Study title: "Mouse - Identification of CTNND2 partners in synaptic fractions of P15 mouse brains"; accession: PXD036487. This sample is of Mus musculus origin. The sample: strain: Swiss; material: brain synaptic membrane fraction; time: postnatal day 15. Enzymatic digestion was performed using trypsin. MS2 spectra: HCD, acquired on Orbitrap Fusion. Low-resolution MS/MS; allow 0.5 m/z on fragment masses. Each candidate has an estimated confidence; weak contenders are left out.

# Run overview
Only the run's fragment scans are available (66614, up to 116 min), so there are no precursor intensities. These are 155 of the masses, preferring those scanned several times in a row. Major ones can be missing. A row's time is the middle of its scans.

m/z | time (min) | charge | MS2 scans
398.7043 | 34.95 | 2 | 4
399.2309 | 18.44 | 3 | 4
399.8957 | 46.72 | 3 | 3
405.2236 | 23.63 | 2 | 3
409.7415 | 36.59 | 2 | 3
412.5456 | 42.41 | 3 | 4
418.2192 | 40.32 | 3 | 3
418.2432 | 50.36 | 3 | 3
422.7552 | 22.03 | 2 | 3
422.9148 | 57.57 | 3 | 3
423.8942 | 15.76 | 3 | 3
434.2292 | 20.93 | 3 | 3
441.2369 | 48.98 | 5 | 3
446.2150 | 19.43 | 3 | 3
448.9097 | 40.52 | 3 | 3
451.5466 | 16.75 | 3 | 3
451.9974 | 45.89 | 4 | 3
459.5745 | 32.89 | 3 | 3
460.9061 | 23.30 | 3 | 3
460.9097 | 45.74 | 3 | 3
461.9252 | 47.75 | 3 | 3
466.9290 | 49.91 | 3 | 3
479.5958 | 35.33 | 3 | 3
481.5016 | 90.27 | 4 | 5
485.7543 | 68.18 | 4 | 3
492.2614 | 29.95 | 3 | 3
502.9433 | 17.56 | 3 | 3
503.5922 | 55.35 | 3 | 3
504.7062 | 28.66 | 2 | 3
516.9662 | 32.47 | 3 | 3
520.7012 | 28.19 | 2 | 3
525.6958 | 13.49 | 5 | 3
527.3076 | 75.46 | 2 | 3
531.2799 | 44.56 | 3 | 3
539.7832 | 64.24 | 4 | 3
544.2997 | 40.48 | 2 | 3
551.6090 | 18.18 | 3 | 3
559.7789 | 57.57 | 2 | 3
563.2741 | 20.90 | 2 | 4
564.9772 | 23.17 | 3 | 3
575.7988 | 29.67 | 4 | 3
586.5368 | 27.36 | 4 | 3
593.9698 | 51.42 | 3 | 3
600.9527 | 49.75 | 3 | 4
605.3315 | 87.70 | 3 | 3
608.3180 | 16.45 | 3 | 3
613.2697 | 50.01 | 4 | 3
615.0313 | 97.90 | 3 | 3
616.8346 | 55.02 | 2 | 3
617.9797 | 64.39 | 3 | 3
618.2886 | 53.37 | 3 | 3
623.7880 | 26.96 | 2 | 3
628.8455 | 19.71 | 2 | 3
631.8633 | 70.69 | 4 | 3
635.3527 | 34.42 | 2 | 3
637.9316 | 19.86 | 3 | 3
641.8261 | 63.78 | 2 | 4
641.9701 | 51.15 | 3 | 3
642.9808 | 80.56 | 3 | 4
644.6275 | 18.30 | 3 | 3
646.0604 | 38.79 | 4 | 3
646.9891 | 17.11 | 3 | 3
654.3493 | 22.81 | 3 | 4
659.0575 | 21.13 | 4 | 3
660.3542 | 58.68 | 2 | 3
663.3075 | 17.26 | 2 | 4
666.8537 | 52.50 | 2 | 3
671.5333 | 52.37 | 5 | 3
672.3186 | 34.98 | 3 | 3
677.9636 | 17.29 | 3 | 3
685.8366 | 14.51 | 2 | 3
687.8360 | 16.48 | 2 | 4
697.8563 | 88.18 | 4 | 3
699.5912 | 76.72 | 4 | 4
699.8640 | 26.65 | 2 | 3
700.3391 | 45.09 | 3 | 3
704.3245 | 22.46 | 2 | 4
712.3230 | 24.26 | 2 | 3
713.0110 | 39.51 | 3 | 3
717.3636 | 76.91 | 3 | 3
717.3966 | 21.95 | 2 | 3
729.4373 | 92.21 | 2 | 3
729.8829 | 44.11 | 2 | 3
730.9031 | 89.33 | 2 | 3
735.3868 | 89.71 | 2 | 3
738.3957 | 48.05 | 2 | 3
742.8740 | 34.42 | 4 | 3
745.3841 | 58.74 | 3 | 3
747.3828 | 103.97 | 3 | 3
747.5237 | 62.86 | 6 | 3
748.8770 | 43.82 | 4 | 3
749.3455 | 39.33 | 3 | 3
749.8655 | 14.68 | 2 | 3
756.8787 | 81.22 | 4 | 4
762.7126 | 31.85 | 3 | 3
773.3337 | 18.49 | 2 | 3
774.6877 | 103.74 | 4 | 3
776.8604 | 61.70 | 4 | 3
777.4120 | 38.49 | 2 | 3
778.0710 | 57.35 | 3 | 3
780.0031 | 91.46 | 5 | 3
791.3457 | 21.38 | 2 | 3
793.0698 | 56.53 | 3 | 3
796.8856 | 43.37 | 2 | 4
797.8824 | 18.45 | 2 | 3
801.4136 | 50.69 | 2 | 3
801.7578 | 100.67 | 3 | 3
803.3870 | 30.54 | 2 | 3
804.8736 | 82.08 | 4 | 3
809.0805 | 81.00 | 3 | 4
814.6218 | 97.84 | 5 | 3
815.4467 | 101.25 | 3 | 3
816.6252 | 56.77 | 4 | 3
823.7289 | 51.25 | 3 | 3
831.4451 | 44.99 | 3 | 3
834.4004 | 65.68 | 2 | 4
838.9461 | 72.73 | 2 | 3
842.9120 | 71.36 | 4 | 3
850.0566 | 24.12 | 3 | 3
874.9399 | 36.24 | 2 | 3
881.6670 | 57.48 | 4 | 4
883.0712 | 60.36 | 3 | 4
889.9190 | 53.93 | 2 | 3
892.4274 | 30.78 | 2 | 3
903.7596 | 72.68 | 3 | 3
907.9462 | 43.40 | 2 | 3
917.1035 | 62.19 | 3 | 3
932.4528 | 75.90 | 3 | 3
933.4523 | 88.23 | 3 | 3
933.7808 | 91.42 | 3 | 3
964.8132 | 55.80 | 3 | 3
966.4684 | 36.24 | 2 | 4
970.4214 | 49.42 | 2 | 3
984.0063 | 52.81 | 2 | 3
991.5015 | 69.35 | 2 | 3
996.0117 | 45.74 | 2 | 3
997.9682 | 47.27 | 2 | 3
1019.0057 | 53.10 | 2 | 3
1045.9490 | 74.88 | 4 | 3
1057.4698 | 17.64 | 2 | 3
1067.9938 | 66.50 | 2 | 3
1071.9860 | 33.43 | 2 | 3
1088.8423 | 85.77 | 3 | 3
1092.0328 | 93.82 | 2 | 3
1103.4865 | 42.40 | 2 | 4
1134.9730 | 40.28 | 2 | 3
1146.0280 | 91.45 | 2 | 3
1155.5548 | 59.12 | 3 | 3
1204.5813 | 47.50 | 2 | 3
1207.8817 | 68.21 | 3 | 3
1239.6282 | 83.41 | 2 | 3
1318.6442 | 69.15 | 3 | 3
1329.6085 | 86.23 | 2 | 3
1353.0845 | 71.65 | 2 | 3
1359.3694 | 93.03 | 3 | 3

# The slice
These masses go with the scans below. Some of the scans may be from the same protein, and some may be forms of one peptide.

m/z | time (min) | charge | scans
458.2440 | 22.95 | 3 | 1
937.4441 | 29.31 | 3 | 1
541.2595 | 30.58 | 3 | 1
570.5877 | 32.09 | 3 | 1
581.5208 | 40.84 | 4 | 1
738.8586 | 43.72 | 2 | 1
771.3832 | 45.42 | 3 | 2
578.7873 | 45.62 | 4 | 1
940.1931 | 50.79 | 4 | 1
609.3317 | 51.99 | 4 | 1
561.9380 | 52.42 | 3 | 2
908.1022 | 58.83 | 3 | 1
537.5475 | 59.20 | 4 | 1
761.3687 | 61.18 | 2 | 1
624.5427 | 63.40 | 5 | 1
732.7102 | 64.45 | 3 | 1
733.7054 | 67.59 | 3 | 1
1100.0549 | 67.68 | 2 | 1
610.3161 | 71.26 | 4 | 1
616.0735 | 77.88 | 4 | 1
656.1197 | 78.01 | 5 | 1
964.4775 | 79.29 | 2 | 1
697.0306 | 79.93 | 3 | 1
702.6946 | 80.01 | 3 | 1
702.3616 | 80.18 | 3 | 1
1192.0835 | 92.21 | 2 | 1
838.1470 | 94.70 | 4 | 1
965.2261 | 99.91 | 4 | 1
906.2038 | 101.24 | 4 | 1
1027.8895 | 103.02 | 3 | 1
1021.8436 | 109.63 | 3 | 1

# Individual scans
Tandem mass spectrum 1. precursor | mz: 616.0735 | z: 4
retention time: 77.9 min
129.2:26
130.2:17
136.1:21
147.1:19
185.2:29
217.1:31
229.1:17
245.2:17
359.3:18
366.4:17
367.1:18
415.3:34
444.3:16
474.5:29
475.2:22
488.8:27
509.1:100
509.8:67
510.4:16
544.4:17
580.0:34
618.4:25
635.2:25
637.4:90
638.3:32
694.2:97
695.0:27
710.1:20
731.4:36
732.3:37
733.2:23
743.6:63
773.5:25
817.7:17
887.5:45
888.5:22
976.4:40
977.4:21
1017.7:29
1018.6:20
Top hit: SM[Oxidation]ERDPPFVLDASLGVISRVEK
Chance of being right: 99%
Fragment ions:
129.2	y1-18
147.1	y1
217.1	b2-18
366.4	y6^2
367.1	b6^2
415.3	b7^2
444.3	y8^2
488.8	b8^2
544.4	y10^2
580.0	y11^2
618.4	y5
635.2	b5
637.4	y12^2
694.2	y13^2
731.4	y6 or b13^2
732.3	b6
733.2	b6 isotope
743.6	y14^2
887.5	y8
888.5	y8 isotope
976.4	b8
977.4	b8 isotope

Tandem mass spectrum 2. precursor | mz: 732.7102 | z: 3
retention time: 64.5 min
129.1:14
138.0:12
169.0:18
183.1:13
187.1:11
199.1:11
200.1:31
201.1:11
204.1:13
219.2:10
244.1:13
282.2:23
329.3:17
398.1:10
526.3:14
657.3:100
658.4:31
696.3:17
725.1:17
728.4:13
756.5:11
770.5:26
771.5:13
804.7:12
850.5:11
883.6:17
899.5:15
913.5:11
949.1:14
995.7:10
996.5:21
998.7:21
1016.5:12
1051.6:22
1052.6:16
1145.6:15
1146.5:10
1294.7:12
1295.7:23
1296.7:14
Top hit: EANKLAEMEEPALLPGENIK
Chance of being right: 90%
Fragment ions:
129.1	y1-18
183.1	b2-18
329.3	y6^2
526.3	y10^2
657.3	y6 or b12^2
728.4	a7
756.5	b7
770.5	y7
771.5	y7 isotope
883.6	y8
998.7	y18^2
1016.5	b9
1051.6	y10
1052.6	y10 isotope
1145.6	b10
1146.5	b10 isotope
1295.7	b12-18
1296.7	b12-18 isotope

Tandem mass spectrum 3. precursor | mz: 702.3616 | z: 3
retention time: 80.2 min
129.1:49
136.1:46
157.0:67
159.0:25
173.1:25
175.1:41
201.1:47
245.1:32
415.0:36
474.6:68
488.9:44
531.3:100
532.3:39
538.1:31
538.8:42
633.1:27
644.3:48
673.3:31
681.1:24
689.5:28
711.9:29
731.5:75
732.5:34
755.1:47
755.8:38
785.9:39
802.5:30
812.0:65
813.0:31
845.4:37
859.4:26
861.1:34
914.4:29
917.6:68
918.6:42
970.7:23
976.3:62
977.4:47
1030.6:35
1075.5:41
Relative to scan 1, this peptide measures about 356.20 Da lighter. The peaks in common include that scan's b8 and b8^2. Shifted by that mass: that scan's y8 to 531.3 (y5 here).
Top hit: SM[Oxidation]ERDPPFVLDASLGVISR
Chance of being right: 99%
Fragment ions:
175.1	y1
488.9	b8^2
531.3	y5
532.3	y5 isotope
538.1	b9^2
644.3	y6
731.5	y7
732.5	y7 isotope
802.5	y8
917.6	y9
918.6	y9 isotope
976.3	b8
977.4	b8 isotope
1030.6	y10
1075.5	b9

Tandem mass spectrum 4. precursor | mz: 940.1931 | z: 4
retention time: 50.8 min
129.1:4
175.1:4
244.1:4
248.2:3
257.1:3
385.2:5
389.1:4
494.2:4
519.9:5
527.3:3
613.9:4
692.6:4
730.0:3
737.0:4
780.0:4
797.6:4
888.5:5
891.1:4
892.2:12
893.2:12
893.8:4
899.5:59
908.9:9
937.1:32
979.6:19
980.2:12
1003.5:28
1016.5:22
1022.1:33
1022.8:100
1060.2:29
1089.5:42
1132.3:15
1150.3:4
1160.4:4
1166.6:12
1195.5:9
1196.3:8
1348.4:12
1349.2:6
Top hit: SSSCESLGAQLPAARLPSEDSLSSASTSHSENSVHTK
Chance of being right: 99%
Fragment ions:
129.1	y1-18
175.1	b2
244.1	b3-18
248.2	y2
385.2	y3
494.2	b5
519.9	y9^2
613.9	y11^2
780.0	y15^2
893.2	y26-18^3
899.5	y26^3
937.1	y27^3
979.6	y28^3
1003.5	y29^3
1016.5	y30-18^3 or y30-17^3
1022.1	y30^3
1060.2	y31^3
1132.3	y33^3
1166.6	y34^3
1195.5	y35^3
1348.4	y26^2

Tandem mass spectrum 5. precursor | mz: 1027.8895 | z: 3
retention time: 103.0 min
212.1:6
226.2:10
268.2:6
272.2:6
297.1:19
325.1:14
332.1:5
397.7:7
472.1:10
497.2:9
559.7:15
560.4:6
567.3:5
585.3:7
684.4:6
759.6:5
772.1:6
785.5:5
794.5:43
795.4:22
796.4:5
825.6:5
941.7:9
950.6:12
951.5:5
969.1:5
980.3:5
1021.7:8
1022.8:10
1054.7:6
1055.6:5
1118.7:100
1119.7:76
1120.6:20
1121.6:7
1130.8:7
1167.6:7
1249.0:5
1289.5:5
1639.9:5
Top hit: ATLADIVEQLQEKEAGPGIPAGVPSLPQPR
Chance of being right: 90%
Fragment ions:
268.2	b3-18
272.2	y2
397.7	y7^2
472.1	b5
497.2	y4
559.7	y11^2
567.3	b6-18
585.3	b6
684.4	b7
794.5	y7
941.7	y19-18^2 or b9
950.6	y9
951.5	y9 isotope
1021.7	y10
1054.7	b10
1055.6	b10 isotope
1118.7	y11
1119.7	y11 isotope
1249.0	y24^2
1639.9	b15

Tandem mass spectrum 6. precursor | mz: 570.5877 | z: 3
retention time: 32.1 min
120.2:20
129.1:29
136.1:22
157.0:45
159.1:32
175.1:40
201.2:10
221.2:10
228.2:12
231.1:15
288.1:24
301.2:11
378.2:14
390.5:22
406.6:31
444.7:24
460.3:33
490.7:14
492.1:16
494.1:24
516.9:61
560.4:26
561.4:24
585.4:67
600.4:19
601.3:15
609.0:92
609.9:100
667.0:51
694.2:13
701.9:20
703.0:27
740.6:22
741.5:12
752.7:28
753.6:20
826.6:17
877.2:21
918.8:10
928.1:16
Top hit: DDFYHLSQEDRER
Chance of being right: 99%
Fragment ions:
120.2	F immonium
136.1	Y immonium
157.0	y1-18
175.1	y1
231.1	b2
288.1	y4^2
378.2	b3
460.3	y3
494.1	y11^3
516.9	y8^2
585.4	y9^2
667.0	y10^2
740.6	y11^2

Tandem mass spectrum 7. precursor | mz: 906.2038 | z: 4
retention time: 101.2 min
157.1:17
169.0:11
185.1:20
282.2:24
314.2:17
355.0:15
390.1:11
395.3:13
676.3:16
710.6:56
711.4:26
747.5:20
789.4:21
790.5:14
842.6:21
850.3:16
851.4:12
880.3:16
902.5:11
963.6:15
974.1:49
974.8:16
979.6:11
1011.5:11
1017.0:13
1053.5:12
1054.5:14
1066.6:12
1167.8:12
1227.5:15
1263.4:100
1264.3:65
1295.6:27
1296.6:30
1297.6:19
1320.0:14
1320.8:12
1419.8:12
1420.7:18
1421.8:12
Top hit: LAEMEEPALLPGENIKDMAKDVTYICPFTGAVR
Chance of being right: 90%
Fragment ions:
157.1	a2 or y1-18
185.1	b2
314.2	b3
747.5	y7
842.6	y23^3
850.3	y8
880.3	y24^3
963.6	y9
974.1	y27^3
1017.0	y28^3
1263.4	y23^2
1320.0	y24^2

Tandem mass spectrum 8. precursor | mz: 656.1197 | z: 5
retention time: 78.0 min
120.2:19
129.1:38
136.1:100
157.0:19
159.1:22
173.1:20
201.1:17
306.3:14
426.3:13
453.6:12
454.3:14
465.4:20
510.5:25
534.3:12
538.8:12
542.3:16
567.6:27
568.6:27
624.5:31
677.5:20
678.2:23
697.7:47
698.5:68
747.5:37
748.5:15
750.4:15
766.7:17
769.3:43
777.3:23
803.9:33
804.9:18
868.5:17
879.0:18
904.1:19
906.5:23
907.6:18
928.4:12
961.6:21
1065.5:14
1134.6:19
Top hit: AKGGGYESEDAYQNAELVFLDIHNIHVMR
Chance of being right: 99%
Fragment ions:
120.2	F immonium
129.1	b3^2
136.1	Y immonium
157.0	y1-18
306.3	y2
510.5	y8^2
534.3	b6
542.3	y4
624.5	y10^2
697.7	y11^2
747.5	y12^2
750.4	b8
769.3	y6
803.9	y13^2
868.5	y14^2
904.1	y15^2
906.5	y7
1065.5	b11
1134.6	y9

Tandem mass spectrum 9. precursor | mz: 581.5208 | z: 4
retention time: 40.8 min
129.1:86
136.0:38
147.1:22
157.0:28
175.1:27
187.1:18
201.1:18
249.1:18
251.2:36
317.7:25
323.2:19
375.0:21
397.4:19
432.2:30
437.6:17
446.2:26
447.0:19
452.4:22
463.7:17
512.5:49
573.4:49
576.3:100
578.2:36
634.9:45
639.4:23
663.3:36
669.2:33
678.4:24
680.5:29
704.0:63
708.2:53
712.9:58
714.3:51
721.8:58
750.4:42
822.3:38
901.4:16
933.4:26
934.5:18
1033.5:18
Top hit: IHDLREQMMNSSMSSGSGSLR
Chance of being right: 99%
Fragment ions:
157.0	y1-18
175.1	y1
251.2	b2
432.2	y4
512.5	b8^2
576.3	y6
578.2	b9^2
634.9	b10^2
663.3	y7
678.4	b11^2
712.9	b12-18^2
721.8	b12^2
750.4	y8

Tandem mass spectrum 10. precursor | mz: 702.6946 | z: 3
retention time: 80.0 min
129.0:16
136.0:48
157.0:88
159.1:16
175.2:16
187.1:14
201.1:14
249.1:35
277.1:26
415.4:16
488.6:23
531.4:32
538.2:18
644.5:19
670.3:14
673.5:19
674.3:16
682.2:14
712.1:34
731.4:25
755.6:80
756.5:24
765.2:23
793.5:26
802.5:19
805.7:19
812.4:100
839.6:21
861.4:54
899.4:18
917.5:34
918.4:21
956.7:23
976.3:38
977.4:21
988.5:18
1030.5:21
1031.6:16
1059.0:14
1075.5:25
Top hit: SM[Oxidation]ERDPPFVLDASLGVISR isolated at M+1
Chance of being right: 95%
Fragment ions:
157.0	y1-18
175.2	y1
415.4	b7^2
488.6	b8^2
531.4	y5
538.2	b9^2
644.5	y6
673.5	y18^3
731.4	y7
793.5	y15^2
802.5	y8
917.5	y9
918.4	y9 isotope
976.3	b8
977.4	b8 isotope
1030.5	y10
1031.6	y10 isotope
1075.5	b9

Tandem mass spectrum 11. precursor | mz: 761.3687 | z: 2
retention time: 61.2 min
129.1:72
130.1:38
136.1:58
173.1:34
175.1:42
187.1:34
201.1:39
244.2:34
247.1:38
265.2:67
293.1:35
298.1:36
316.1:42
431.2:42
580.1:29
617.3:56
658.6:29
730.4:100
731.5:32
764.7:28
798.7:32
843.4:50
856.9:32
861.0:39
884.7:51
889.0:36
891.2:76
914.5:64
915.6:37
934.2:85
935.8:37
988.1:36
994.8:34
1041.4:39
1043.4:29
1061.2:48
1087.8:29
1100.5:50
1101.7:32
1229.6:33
Top hit: EYEGEAILWQQR
Chance of being right: 99%
Fragment ions:
136.1	Y immonium
175.1	y1
265.2	a2
293.1	b2
431.2	y3
580.1	a5
617.3	y4
730.4	y5
731.5	y5 isotope
843.4	y6
914.5	y7
915.6	y7 isotope
1043.4	y8
1100.5	y9
1229.6	y10

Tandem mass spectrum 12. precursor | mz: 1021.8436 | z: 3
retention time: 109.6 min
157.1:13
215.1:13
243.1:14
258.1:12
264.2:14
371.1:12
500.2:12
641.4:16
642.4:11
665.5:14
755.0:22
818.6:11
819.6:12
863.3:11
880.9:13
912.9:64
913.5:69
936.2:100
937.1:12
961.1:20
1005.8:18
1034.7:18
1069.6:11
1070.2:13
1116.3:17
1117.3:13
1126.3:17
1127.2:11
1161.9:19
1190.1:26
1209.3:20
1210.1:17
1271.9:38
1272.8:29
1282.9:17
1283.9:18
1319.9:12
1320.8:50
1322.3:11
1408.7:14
Top hit: LEQEFGEYFTAIVQGDSLEEIYNKIK
Chance of being right: 90%
Fragment ions:
215.1	a2
243.1	b2
371.1	b3
500.2	b4
665.5	y5
818.6	y14^2
819.6	b14-18^2
961.1	y17^2
1034.7	y18^2
1070.2	b19-18^2
1116.3	y19^2
1126.3	b9-17
1127.2	b9-17 isotope
1209.3	y21^2
1282.9	y22^2
1408.7	y12

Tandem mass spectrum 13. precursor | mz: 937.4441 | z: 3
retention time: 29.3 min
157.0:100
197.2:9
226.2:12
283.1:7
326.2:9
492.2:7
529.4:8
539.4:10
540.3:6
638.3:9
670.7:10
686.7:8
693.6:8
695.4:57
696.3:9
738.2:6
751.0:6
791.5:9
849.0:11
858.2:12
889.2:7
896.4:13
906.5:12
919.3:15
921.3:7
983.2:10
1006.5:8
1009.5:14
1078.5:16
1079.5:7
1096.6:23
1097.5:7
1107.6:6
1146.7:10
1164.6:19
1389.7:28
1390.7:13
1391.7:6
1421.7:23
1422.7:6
Top hit: TSNHVGNGEISPVEPQGTSGATQQDTAK
Chance of being right: 90%
Fragment ions:
539.4	b5
695.4	y14^2
791.5	y7
849.0	y17-18^2
858.2	y17^2
896.4	b9
919.3	y9
1006.5	y10
1009.5	b10
1078.5	b11-18
1096.6	b11
1097.5	b11 isotope
1107.6	y11
1146.7	y12-18
1164.6	y12
1389.7	y14
1390.7	y14 isotope
1421.7	b14
1422.7	b14 isotope

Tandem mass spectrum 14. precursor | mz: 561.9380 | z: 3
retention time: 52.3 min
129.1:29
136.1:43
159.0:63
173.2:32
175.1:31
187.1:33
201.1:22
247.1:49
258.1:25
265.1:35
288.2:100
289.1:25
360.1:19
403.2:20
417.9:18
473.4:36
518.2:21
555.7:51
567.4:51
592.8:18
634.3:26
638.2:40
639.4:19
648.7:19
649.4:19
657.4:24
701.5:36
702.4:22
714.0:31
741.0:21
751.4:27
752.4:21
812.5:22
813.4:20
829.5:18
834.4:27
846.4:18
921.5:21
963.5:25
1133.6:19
Top hit: GENSYGLETVCKDIR
Chance of being right: 99%
Fragment ions:
136.1	Y immonium
159.0	a2
175.1	y1
187.1	b2
288.2	y2
360.1	a4
403.2	y3
417.9	y7^2
473.4	y8-18^2
567.4	y10^2
634.3	y5
648.7	y11^2
834.4	y7
963.5	y8
1133.6	y10

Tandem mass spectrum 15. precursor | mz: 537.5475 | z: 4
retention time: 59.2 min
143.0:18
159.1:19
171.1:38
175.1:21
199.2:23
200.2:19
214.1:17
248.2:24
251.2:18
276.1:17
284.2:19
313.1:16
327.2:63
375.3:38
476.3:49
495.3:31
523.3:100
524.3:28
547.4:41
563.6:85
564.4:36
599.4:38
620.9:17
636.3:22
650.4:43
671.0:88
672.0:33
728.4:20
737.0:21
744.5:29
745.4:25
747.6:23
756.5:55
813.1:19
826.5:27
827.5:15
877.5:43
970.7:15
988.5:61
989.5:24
Top hit: GRIPVLSWIHPESQATVTR
Chance of being right: 99%
Fragment ions:
159.1	W immonium
175.1	y1
214.1	b2
276.1	y2
327.2	b3
375.3	y3
476.3	y4
523.3	b5
524.3	b5 isotope
547.4	y5
563.6	y10^2
636.3	b6
737.0	b13^2
747.6	y13-18^2
756.5	y13^2
813.1	y14^2
988.5	y9
989.5	y9 isotope

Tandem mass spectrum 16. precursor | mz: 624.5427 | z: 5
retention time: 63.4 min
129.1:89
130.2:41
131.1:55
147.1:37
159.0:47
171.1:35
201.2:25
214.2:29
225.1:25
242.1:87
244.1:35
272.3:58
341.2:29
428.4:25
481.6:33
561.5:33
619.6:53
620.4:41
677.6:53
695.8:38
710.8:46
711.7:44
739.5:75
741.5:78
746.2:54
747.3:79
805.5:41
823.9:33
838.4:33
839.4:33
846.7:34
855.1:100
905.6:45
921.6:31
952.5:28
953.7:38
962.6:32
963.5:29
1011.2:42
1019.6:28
Top hit: LQIGDRLLAVNNTNLQDVRHEEAVASLK isolated at M+2
Chance of being right: 90%
Fragment ions:
129.1	y1-18
147.1	y1
214.2	a2
225.1	b2-17
242.1	b2
677.6	y12^2
846.7	y8
855.1	y15^2
905.6	y16^2
921.6	y25^3
952.5	a9
962.6	y17^2
1019.6	y18^2

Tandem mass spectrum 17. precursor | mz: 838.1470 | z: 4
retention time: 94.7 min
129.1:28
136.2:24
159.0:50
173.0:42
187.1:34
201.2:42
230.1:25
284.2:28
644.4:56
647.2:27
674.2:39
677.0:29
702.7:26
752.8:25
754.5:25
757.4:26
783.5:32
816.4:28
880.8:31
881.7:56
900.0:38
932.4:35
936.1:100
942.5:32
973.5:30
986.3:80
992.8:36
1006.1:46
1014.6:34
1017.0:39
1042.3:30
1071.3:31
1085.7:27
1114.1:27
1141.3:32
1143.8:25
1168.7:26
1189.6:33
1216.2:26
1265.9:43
Top hit: LSTAGLFQTDCEHADSLAQAVEDDWPPFRK isolated at M+2
Chance of being right: 80%
Competing matches: LSTAGLFQTDCEHADSLAQ[Deamidated]AVEDDWPPFRK isolated at M+1 - 10%
Fragment ions under the best match:
129.1	y1-18
159.0	W immonium
173.0	a2
201.2	b2
284.2	b3-18
644.4	y5
702.7	b13^2
936.1	y24^3
992.8	y26^3
1071.3	b21-18^2
1189.6	y9
1265.9	y22^2

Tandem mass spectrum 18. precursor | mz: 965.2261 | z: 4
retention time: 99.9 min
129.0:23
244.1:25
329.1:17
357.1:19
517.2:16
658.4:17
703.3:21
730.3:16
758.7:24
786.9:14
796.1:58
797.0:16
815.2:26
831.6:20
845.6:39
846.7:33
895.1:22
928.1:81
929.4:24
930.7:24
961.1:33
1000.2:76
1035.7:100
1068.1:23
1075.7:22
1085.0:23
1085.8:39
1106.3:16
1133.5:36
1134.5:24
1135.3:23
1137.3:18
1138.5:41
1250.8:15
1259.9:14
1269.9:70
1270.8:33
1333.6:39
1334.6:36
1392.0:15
Top hit: [Gln->pyro-Glu]-QVDELEHWIAEKEVVAGSPELGQDFEHVSVLQEK
Chance of being right: 90%
Fragment ions:
129.0	y1-18
517.2	y4
703.3	y6
730.3	y12^2
758.7	y13^2
796.1	b13^2
815.2	y14^2
845.6	b14^2
895.1	b15^2
928.1	y16^2
930.7	b16^2
1000.2	y18^2
1035.7	y19^2
1085.0	y20^2
1133.5	b9
1333.6	b11
1334.6	b11 isotope

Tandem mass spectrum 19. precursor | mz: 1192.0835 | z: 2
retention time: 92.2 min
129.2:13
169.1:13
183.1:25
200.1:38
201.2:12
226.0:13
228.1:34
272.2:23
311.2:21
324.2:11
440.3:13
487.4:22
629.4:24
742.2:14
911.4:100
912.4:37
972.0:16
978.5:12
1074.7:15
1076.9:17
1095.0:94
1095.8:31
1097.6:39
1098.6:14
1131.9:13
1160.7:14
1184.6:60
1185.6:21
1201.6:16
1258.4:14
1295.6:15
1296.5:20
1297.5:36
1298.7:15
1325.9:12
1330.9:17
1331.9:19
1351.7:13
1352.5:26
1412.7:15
Top hit: NITEPLCSLDISWPQNATQPR
Chance of being right: 90%
Fragment ions:
200.1	a2
228.1	b2
272.2	y2
311.2	b3-18
440.3	b4-18
911.4	y8
912.4	y8 isotope
1097.6	y9
1098.6	y9 isotope
1184.6	y10
1185.6	y10 isotope
1297.5	y11
1298.7	y11 isotope
1412.7	y12

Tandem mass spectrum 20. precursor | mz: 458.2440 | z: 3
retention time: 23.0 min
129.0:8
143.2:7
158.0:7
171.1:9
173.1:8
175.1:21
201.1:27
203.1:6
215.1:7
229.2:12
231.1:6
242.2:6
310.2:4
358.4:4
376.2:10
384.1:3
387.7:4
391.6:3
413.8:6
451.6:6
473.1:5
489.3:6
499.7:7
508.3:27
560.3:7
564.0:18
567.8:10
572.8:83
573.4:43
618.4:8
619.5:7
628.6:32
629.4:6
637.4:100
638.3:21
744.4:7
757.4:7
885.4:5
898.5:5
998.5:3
Top hit: VEELQREISNR
Chance of being right: 99%
Fragment ions:
175.1	y1
201.1	a2
229.2	b2
376.2	y3
387.7	y6^2
489.3	y4
508.3	y8^2
564.0	y9-18^2
572.8	y9^2
618.4	y5
628.6	y10-18^2
637.4	y10^2
757.4	y6-17

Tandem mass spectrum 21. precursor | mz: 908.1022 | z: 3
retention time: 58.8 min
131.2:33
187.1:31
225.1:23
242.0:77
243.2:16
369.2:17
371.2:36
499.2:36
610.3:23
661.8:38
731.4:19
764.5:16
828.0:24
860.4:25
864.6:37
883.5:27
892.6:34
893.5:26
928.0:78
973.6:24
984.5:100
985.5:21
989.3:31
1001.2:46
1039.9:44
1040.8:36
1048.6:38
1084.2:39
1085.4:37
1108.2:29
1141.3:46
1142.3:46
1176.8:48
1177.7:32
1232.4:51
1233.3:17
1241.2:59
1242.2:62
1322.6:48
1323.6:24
Top hit: LQEANAQLAEQTCPHDLEMTPVQR
Chance of being right: 99%
Fragment ions:
225.1	b2-17
242.0	b2
371.2	b3
499.2	y4
610.3	b6-17
661.8	y11^2
731.4	y6
828.0	y14^2
860.4	y7
883.5	y15-18^2
892.6	y15^2
928.0	y16^2
973.6	y8
984.5	y17^2
1048.6	y18^2
1084.2	y19^2
1141.3	y20^2
1176.8	y21^2
1241.2	y22^2
1322.6	y11
1323.6	y11 isotope

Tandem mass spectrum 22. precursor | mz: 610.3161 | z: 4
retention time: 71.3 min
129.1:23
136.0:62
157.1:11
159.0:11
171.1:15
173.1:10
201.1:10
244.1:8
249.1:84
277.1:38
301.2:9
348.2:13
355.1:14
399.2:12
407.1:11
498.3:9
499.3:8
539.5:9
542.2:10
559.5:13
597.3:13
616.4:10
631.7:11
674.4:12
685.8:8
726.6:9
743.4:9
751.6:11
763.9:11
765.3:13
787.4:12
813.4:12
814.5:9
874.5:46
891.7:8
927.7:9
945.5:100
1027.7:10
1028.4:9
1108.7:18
Top hit: LGVNDCVLRVNEVDVSEVVHSR
Chance of being right: 99%
Fragment ions:
136.0	b3^2
157.1	y1-18
171.1	b2
244.1	y2-18
399.2	y3
498.3	y4
597.3	y5
685.8	y12^2 or y18^3
763.9	b14^2
813.4	y7 or b15^2
1027.7	y9
1028.4	y18^2

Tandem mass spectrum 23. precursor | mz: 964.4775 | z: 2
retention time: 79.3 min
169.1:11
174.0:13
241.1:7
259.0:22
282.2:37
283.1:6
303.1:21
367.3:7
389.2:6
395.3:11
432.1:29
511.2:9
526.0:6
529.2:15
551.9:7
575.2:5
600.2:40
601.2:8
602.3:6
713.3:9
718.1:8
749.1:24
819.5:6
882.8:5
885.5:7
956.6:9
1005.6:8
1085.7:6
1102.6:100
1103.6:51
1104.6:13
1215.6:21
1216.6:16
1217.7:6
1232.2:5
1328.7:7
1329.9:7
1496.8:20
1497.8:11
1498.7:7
Top hit: [Acetyl]-MEEPALLPGENIKDMAK
Chance of being right: 99%
Fragment ions:
174.0	b1
303.1	b2
432.1	b3
511.2	b4-18
529.2	b4
551.9	y10^2
575.2	y5-17
600.2	b5
601.2	b5 isotope
713.3	b6
749.1	y14^2
819.5	y7
1005.6	y9
1085.7	y10-17
1102.6	y10
1103.6	y10 isotope
1215.6	y11
1216.6	y11 isotope
1328.7	y12
1329.9	y12 isotope
1496.8	y14
1497.8	y14 isotope

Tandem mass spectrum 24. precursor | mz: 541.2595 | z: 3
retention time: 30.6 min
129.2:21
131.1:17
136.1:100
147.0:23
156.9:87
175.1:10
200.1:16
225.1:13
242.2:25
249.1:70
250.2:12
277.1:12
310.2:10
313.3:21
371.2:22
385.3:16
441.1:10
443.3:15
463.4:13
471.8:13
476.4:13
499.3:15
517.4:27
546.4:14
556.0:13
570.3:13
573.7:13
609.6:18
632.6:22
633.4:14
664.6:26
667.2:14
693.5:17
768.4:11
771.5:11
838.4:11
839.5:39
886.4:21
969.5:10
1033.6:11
Top hit: YLQAIM[Oxidation]DSNAQSHK
Chance of being right: 99%
Fragment ions:
129.2	y1-18
136.1	Y immonium
147.0	y1
249.1	a2
277.1	b2
371.2	y3
476.4	b4
499.3	y4
517.4	y9^2
570.3	y5
573.7	y10^2
609.6	y11^2
667.2	y6-17
771.5	y7
886.4	y8
1033.6	y9

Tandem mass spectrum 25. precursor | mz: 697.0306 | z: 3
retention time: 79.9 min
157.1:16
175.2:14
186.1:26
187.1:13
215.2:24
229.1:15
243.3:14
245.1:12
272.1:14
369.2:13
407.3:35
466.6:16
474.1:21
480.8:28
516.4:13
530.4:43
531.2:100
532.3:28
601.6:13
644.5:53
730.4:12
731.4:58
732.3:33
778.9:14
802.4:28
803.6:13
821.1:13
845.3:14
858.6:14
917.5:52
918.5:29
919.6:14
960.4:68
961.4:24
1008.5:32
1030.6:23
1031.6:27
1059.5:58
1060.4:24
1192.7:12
Relative to scan 3, the neutral mass is about 15.99 Da lighter. Shared peaks include scan 3's y1, y5, y7, y8, y9 and y10. Moved by the same mass, divided by the ion's charge: that scan's b8 to 960.4, b8^2 to 480.8, b9 to 1059.5, b9^2 to 530.4.
Top hit: SMERDPPFVLDASLGVISR
Chance of being right: 99%
Fragment ions:
157.1	y1-18
175.2	y1
245.1	y2-17
407.3	b7^2
474.1	y4
480.8	b8^2
530.4	b9^2
531.2	y5
532.3	y5 isotope
644.5	b11^2 or y6
731.4	y7
732.3	y7 isotope
802.4	y8
917.5	y9
918.5	y9 isotope
960.4	b8
961.4	b8 isotope
1030.6	y10
1059.5	b9
1060.4	b9 isotope

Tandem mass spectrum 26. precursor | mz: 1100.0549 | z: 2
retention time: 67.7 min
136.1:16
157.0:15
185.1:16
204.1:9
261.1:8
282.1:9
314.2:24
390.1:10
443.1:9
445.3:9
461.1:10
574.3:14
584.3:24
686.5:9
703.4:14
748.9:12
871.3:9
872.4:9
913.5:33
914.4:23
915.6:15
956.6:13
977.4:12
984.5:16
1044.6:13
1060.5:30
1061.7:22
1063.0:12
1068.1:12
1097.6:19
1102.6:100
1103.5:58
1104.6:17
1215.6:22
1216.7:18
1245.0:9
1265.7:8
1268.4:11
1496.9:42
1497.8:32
Compared with scan 23, the neutral mass is about 271.15 Da heavier. The peaks in common include scan 23's y10, y11, y14 and y14^2. Shifted by that mass: scan 23's b1 to 445.3 (b4 here), b2 to 574.3 (b5 here), b3 to 703.4 (b6 here), b5 to 871.3 (b8 here), b6 to 984.5 (b9 here).
Top hit: LAEMEEPALLPGENIKDMAK
Chance of being right: 90%
Fragment ions:
157.0	a2
185.1	b2
314.2	b3
445.3	b4
574.3	b5
703.4	b6
748.9	y14^2
871.3	b8
984.5	b9
1097.6	b10
1102.6	y10
1103.5	y10 isotope
1215.6	y11
1216.7	y11 isotope
1496.9	y14
1497.8	y14 isotope

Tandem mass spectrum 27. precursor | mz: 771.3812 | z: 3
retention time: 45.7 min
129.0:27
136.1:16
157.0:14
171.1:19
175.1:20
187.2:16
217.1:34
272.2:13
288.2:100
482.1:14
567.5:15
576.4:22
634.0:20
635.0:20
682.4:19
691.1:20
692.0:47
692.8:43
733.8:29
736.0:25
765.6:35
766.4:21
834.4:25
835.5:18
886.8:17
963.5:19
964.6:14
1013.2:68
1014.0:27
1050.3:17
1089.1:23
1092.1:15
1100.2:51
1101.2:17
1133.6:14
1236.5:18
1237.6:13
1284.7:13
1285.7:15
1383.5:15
Relative to scan 14, this peptide measures about 628.33 Da heavier. Shared peaks include scan 14's y1, y2, y7, y8, y10 and y10^2.
Top hit: IGGASSRGENSYGLETVCKDIR
Chance of being right: 99%
Fragment ions:
136.1	Y immonium
157.0	y1-18
171.1	b2
175.1	y1
288.2	y2
567.5	y10^2
692.0	y12^2
733.8	y21^3
765.6	p-18^3
834.4	y7
963.5	y8
964.6	y8 isotope
1013.2	b20^2
1100.2	y21^2
1133.6	y10
1236.5	b13
1237.6	b13 isotope
1383.5	y12

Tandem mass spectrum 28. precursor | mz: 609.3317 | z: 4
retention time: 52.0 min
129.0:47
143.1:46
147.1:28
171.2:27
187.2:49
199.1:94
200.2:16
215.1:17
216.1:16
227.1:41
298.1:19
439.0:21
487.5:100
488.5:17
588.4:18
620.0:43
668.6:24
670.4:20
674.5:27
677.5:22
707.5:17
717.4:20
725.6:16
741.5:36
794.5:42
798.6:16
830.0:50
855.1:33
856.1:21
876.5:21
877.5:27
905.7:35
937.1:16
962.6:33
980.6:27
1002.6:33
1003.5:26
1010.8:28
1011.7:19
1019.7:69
Top hit: LLAVNNTNLQDVRHEEAVASLK
Chance of being right: 99%
Fragment ions:
129.0	y1-18
147.1	y1
199.1	a2
227.1	b2
298.1	b3
588.4	y6
620.0	y11^2
668.6	y12-18^2
677.5	y12^2
717.4	y7
741.5	y13^2
855.1	y15^2
905.7	y16^2
962.6	y17^2
1019.7	y18^2

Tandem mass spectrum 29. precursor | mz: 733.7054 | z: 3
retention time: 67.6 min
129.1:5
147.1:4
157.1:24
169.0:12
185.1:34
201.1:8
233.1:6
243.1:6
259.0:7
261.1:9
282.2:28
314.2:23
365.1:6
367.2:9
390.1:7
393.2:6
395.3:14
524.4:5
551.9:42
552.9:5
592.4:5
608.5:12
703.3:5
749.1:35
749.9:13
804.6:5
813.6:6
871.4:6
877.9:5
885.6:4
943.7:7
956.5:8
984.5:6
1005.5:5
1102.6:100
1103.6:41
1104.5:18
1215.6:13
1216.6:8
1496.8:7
Same neutral mass as scan 26, in a different charge state and at about the same time. Recurring here: that scan's b3, b6, b8, b9, y10, y11, y14 and y14^2.
Top hit: LAEMEEPALLPGENIKDMAK
Chance of being right: 99%
Fragment ions:
129.1	y1-18
147.1	y1
157.1	a2
185.1	b2
201.1	y2-17
233.1	y4^2
314.2	b3
551.9	y10^2
592.4	y5
608.5	y11^2
703.3	b6
749.1	y14^2
813.6	y15^2
871.4	b8
877.9	y16^2
943.7	y17^2
956.5	a9
984.5	b9
1005.5	y9
1102.6	y10
1103.6	y10 isotope
1215.6	y11
1216.6	y11 isotope
1496.8	y14

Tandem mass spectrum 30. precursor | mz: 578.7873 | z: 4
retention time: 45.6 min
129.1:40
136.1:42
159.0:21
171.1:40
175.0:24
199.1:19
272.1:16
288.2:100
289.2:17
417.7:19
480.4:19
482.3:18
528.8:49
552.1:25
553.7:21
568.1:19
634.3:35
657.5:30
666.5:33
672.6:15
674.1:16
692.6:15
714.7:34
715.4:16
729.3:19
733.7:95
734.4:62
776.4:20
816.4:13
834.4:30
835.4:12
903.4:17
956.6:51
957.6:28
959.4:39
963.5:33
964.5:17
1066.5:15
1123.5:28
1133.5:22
Same neutral mass as scan 27, in a different charge state and at about the same time. The peaks in common include that scan's b2, y1, y2, y7, y8, y10 and y21^3.
Top hit: IGGASSRGENSYGLETVCKDIR
Chance of being right: 90%
Fragment ions:
136.1	Y immonium
171.1	b2
175.0	y1
288.2	y2
417.7	y7^2
482.3	y8^2
634.3	y5
666.5	b14-18^2
692.6	y12^2
714.7	y20^3
715.4	y6-18
733.7	y21^3
816.4	y7-18
834.4	y7
835.4	y7 isotope
963.5	y8
964.5	y8 isotope
1133.5	y10

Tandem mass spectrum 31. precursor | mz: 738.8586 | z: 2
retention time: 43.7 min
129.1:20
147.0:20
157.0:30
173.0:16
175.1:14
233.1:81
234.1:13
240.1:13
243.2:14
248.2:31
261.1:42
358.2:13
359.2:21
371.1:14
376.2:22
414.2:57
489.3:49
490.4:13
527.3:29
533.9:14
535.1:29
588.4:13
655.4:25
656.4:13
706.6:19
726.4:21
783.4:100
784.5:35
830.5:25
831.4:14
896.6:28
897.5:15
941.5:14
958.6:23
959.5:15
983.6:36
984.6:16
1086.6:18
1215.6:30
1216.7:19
Top hit: SSSCESLGAQLPAAR
Chance of being right: 99%
Fragment ions:
147.0	a2
157.0	b2-18
175.1	b2 or y1
414.2	y4
527.3	y5
655.4	y6
656.4	y6 isotope
726.4	y7
783.4	y8
784.5	y8 isotope
896.6	y9
897.5	y9 isotope
983.6	y10
984.6	y10 isotope
1215.6	y12
1216.7	y12 isotope

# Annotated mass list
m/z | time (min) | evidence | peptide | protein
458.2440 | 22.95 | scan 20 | VEELQREISNR | Mtmr2
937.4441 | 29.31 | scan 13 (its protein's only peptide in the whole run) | TSNHVGNGEISPVEPQGTSGATQQDTAK | Arid2 (rests on one peptide)
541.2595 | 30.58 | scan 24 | YLQAIM[Oxidation]DSNAQSHK | Mtmr2
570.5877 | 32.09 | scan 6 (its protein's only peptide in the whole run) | DDFYHLSQEDRER | Vezt (rests on one peptide)
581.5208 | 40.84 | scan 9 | IHDLREQMMNSSMSSGSGSLR | Dlg3
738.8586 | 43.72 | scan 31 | SSSCESLGAQLPAAR | Mtmr2
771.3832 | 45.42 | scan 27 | IGGASSRGENSYGLETVCKDIR | Mtmr2
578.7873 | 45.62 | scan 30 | IGGASSRGENSYGLETVCKDIR | Mtmr2
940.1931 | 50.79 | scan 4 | SSSCESLGAQLPAARLPSEDSLSSASTSHSENSVHTK | Mtmr2
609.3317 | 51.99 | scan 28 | LLAVNNTNLQDVRHEEAVASLK | Dlg3
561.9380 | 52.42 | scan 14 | GENSYGLETVCKDIR | Mtmr2
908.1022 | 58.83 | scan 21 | LQEANAQLAEQTCPHDLEMTPVQR | Llgl1
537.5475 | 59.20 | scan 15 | GRIPVLSWIHPESQATVTR | Mtmr2
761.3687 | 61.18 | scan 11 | EYEGEAILWQQR | Ppp1r16b
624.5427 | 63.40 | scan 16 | LQIGDRLLAVNNTNLQDVRHEEAVASLK isolated at M+2 | Dlg3
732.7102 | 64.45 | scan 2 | EANKLAEMEEPALLPGENIK | Mtmr2
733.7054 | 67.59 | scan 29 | LAEMEEPALLPGENIKDMAK | Mtmr2
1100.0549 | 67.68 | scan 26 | LAEMEEPALLPGENIKDMAK | Mtmr2
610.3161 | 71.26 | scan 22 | LGVNDCVLRVNEVDVSEVVHSR | Dlg3
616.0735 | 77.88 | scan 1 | SM[Oxidation]ERDPPFVLDASLGVISRVEK | Mtmr2
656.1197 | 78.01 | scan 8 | AKGGGYESEDAYQNAELVFLDIHNIHVMR | Mtmr2
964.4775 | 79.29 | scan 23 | [Acetyl]-MEEPALLPGENIKDMAK | Mtmr2
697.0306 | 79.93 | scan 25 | SMERDPPFVLDASLGVISR | Mtmr2
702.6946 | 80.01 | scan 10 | SM[Oxidation]ERDPPFVLDASLGVISR isolated at M+1 | Mtmr2
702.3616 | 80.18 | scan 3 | SM[Oxidation]ERDPPFVLDASLGVISR | Mtmr2
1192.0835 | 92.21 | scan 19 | NITEPLCSLDISWPQNATQPR | Llgl1
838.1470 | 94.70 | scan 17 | LSTAGLFQTDCEHADSLAQAVEDDWPPFRK isolated at M+2 (uncertain) | Llgl1
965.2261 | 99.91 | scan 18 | [Gln->pyro-Glu]-QVDELEHWIAEKEVVAGSPELGQDFEHVSVLQEK | Sptbn4
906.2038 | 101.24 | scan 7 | LAEMEEPALLPGENIKDMAKDVTYICPFTGAVR | Mtmr2
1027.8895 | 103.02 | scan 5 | ATLADIVEQLQEKEAGPGIPAGVPSLPQPR | Sptbn4
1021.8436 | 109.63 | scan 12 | LEQEFGEYFTAIVQGDSLEEIYNKIK | Dlg3

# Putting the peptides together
- Scans 1, 2, 3, 4, 7, 8, 10, 14, 15, 20, 23, 24, 25, 26, 27, 29, 30 and 31: 14 peptides of Phosphatidylinositol-3,5-bisphosphate 3-phosphatase MTMR2 (Mtmr2, Q9Z2D1). These scans cover residues 4-40, 66-102, 116-159, 265-283, 302-315, 332-360 and 611-621 of its 643 residues.
- Scans 5 and 18: 2 peptides of Spectrin beta chain (Sptbn4, E9PX29). These scans cover residues 1731-1764 and 2317-2346 of its 2561 residues.
- Scans 9, 12, 16, 22 and 28: 5 peptides of Disks large homolog 3 (Dlg3, P70175). These scans cover residues 195-216, 290-317, 495-515 and 805-830 of its 849 residues.
- Scans 17, 19 and 21: 3 peptides of Lethal(2) giant larvae protein homolog 1 (Llgl1, Q80Y17). These scans cover residues 472-501, 684-707 and 940-960 of its 1036 residues.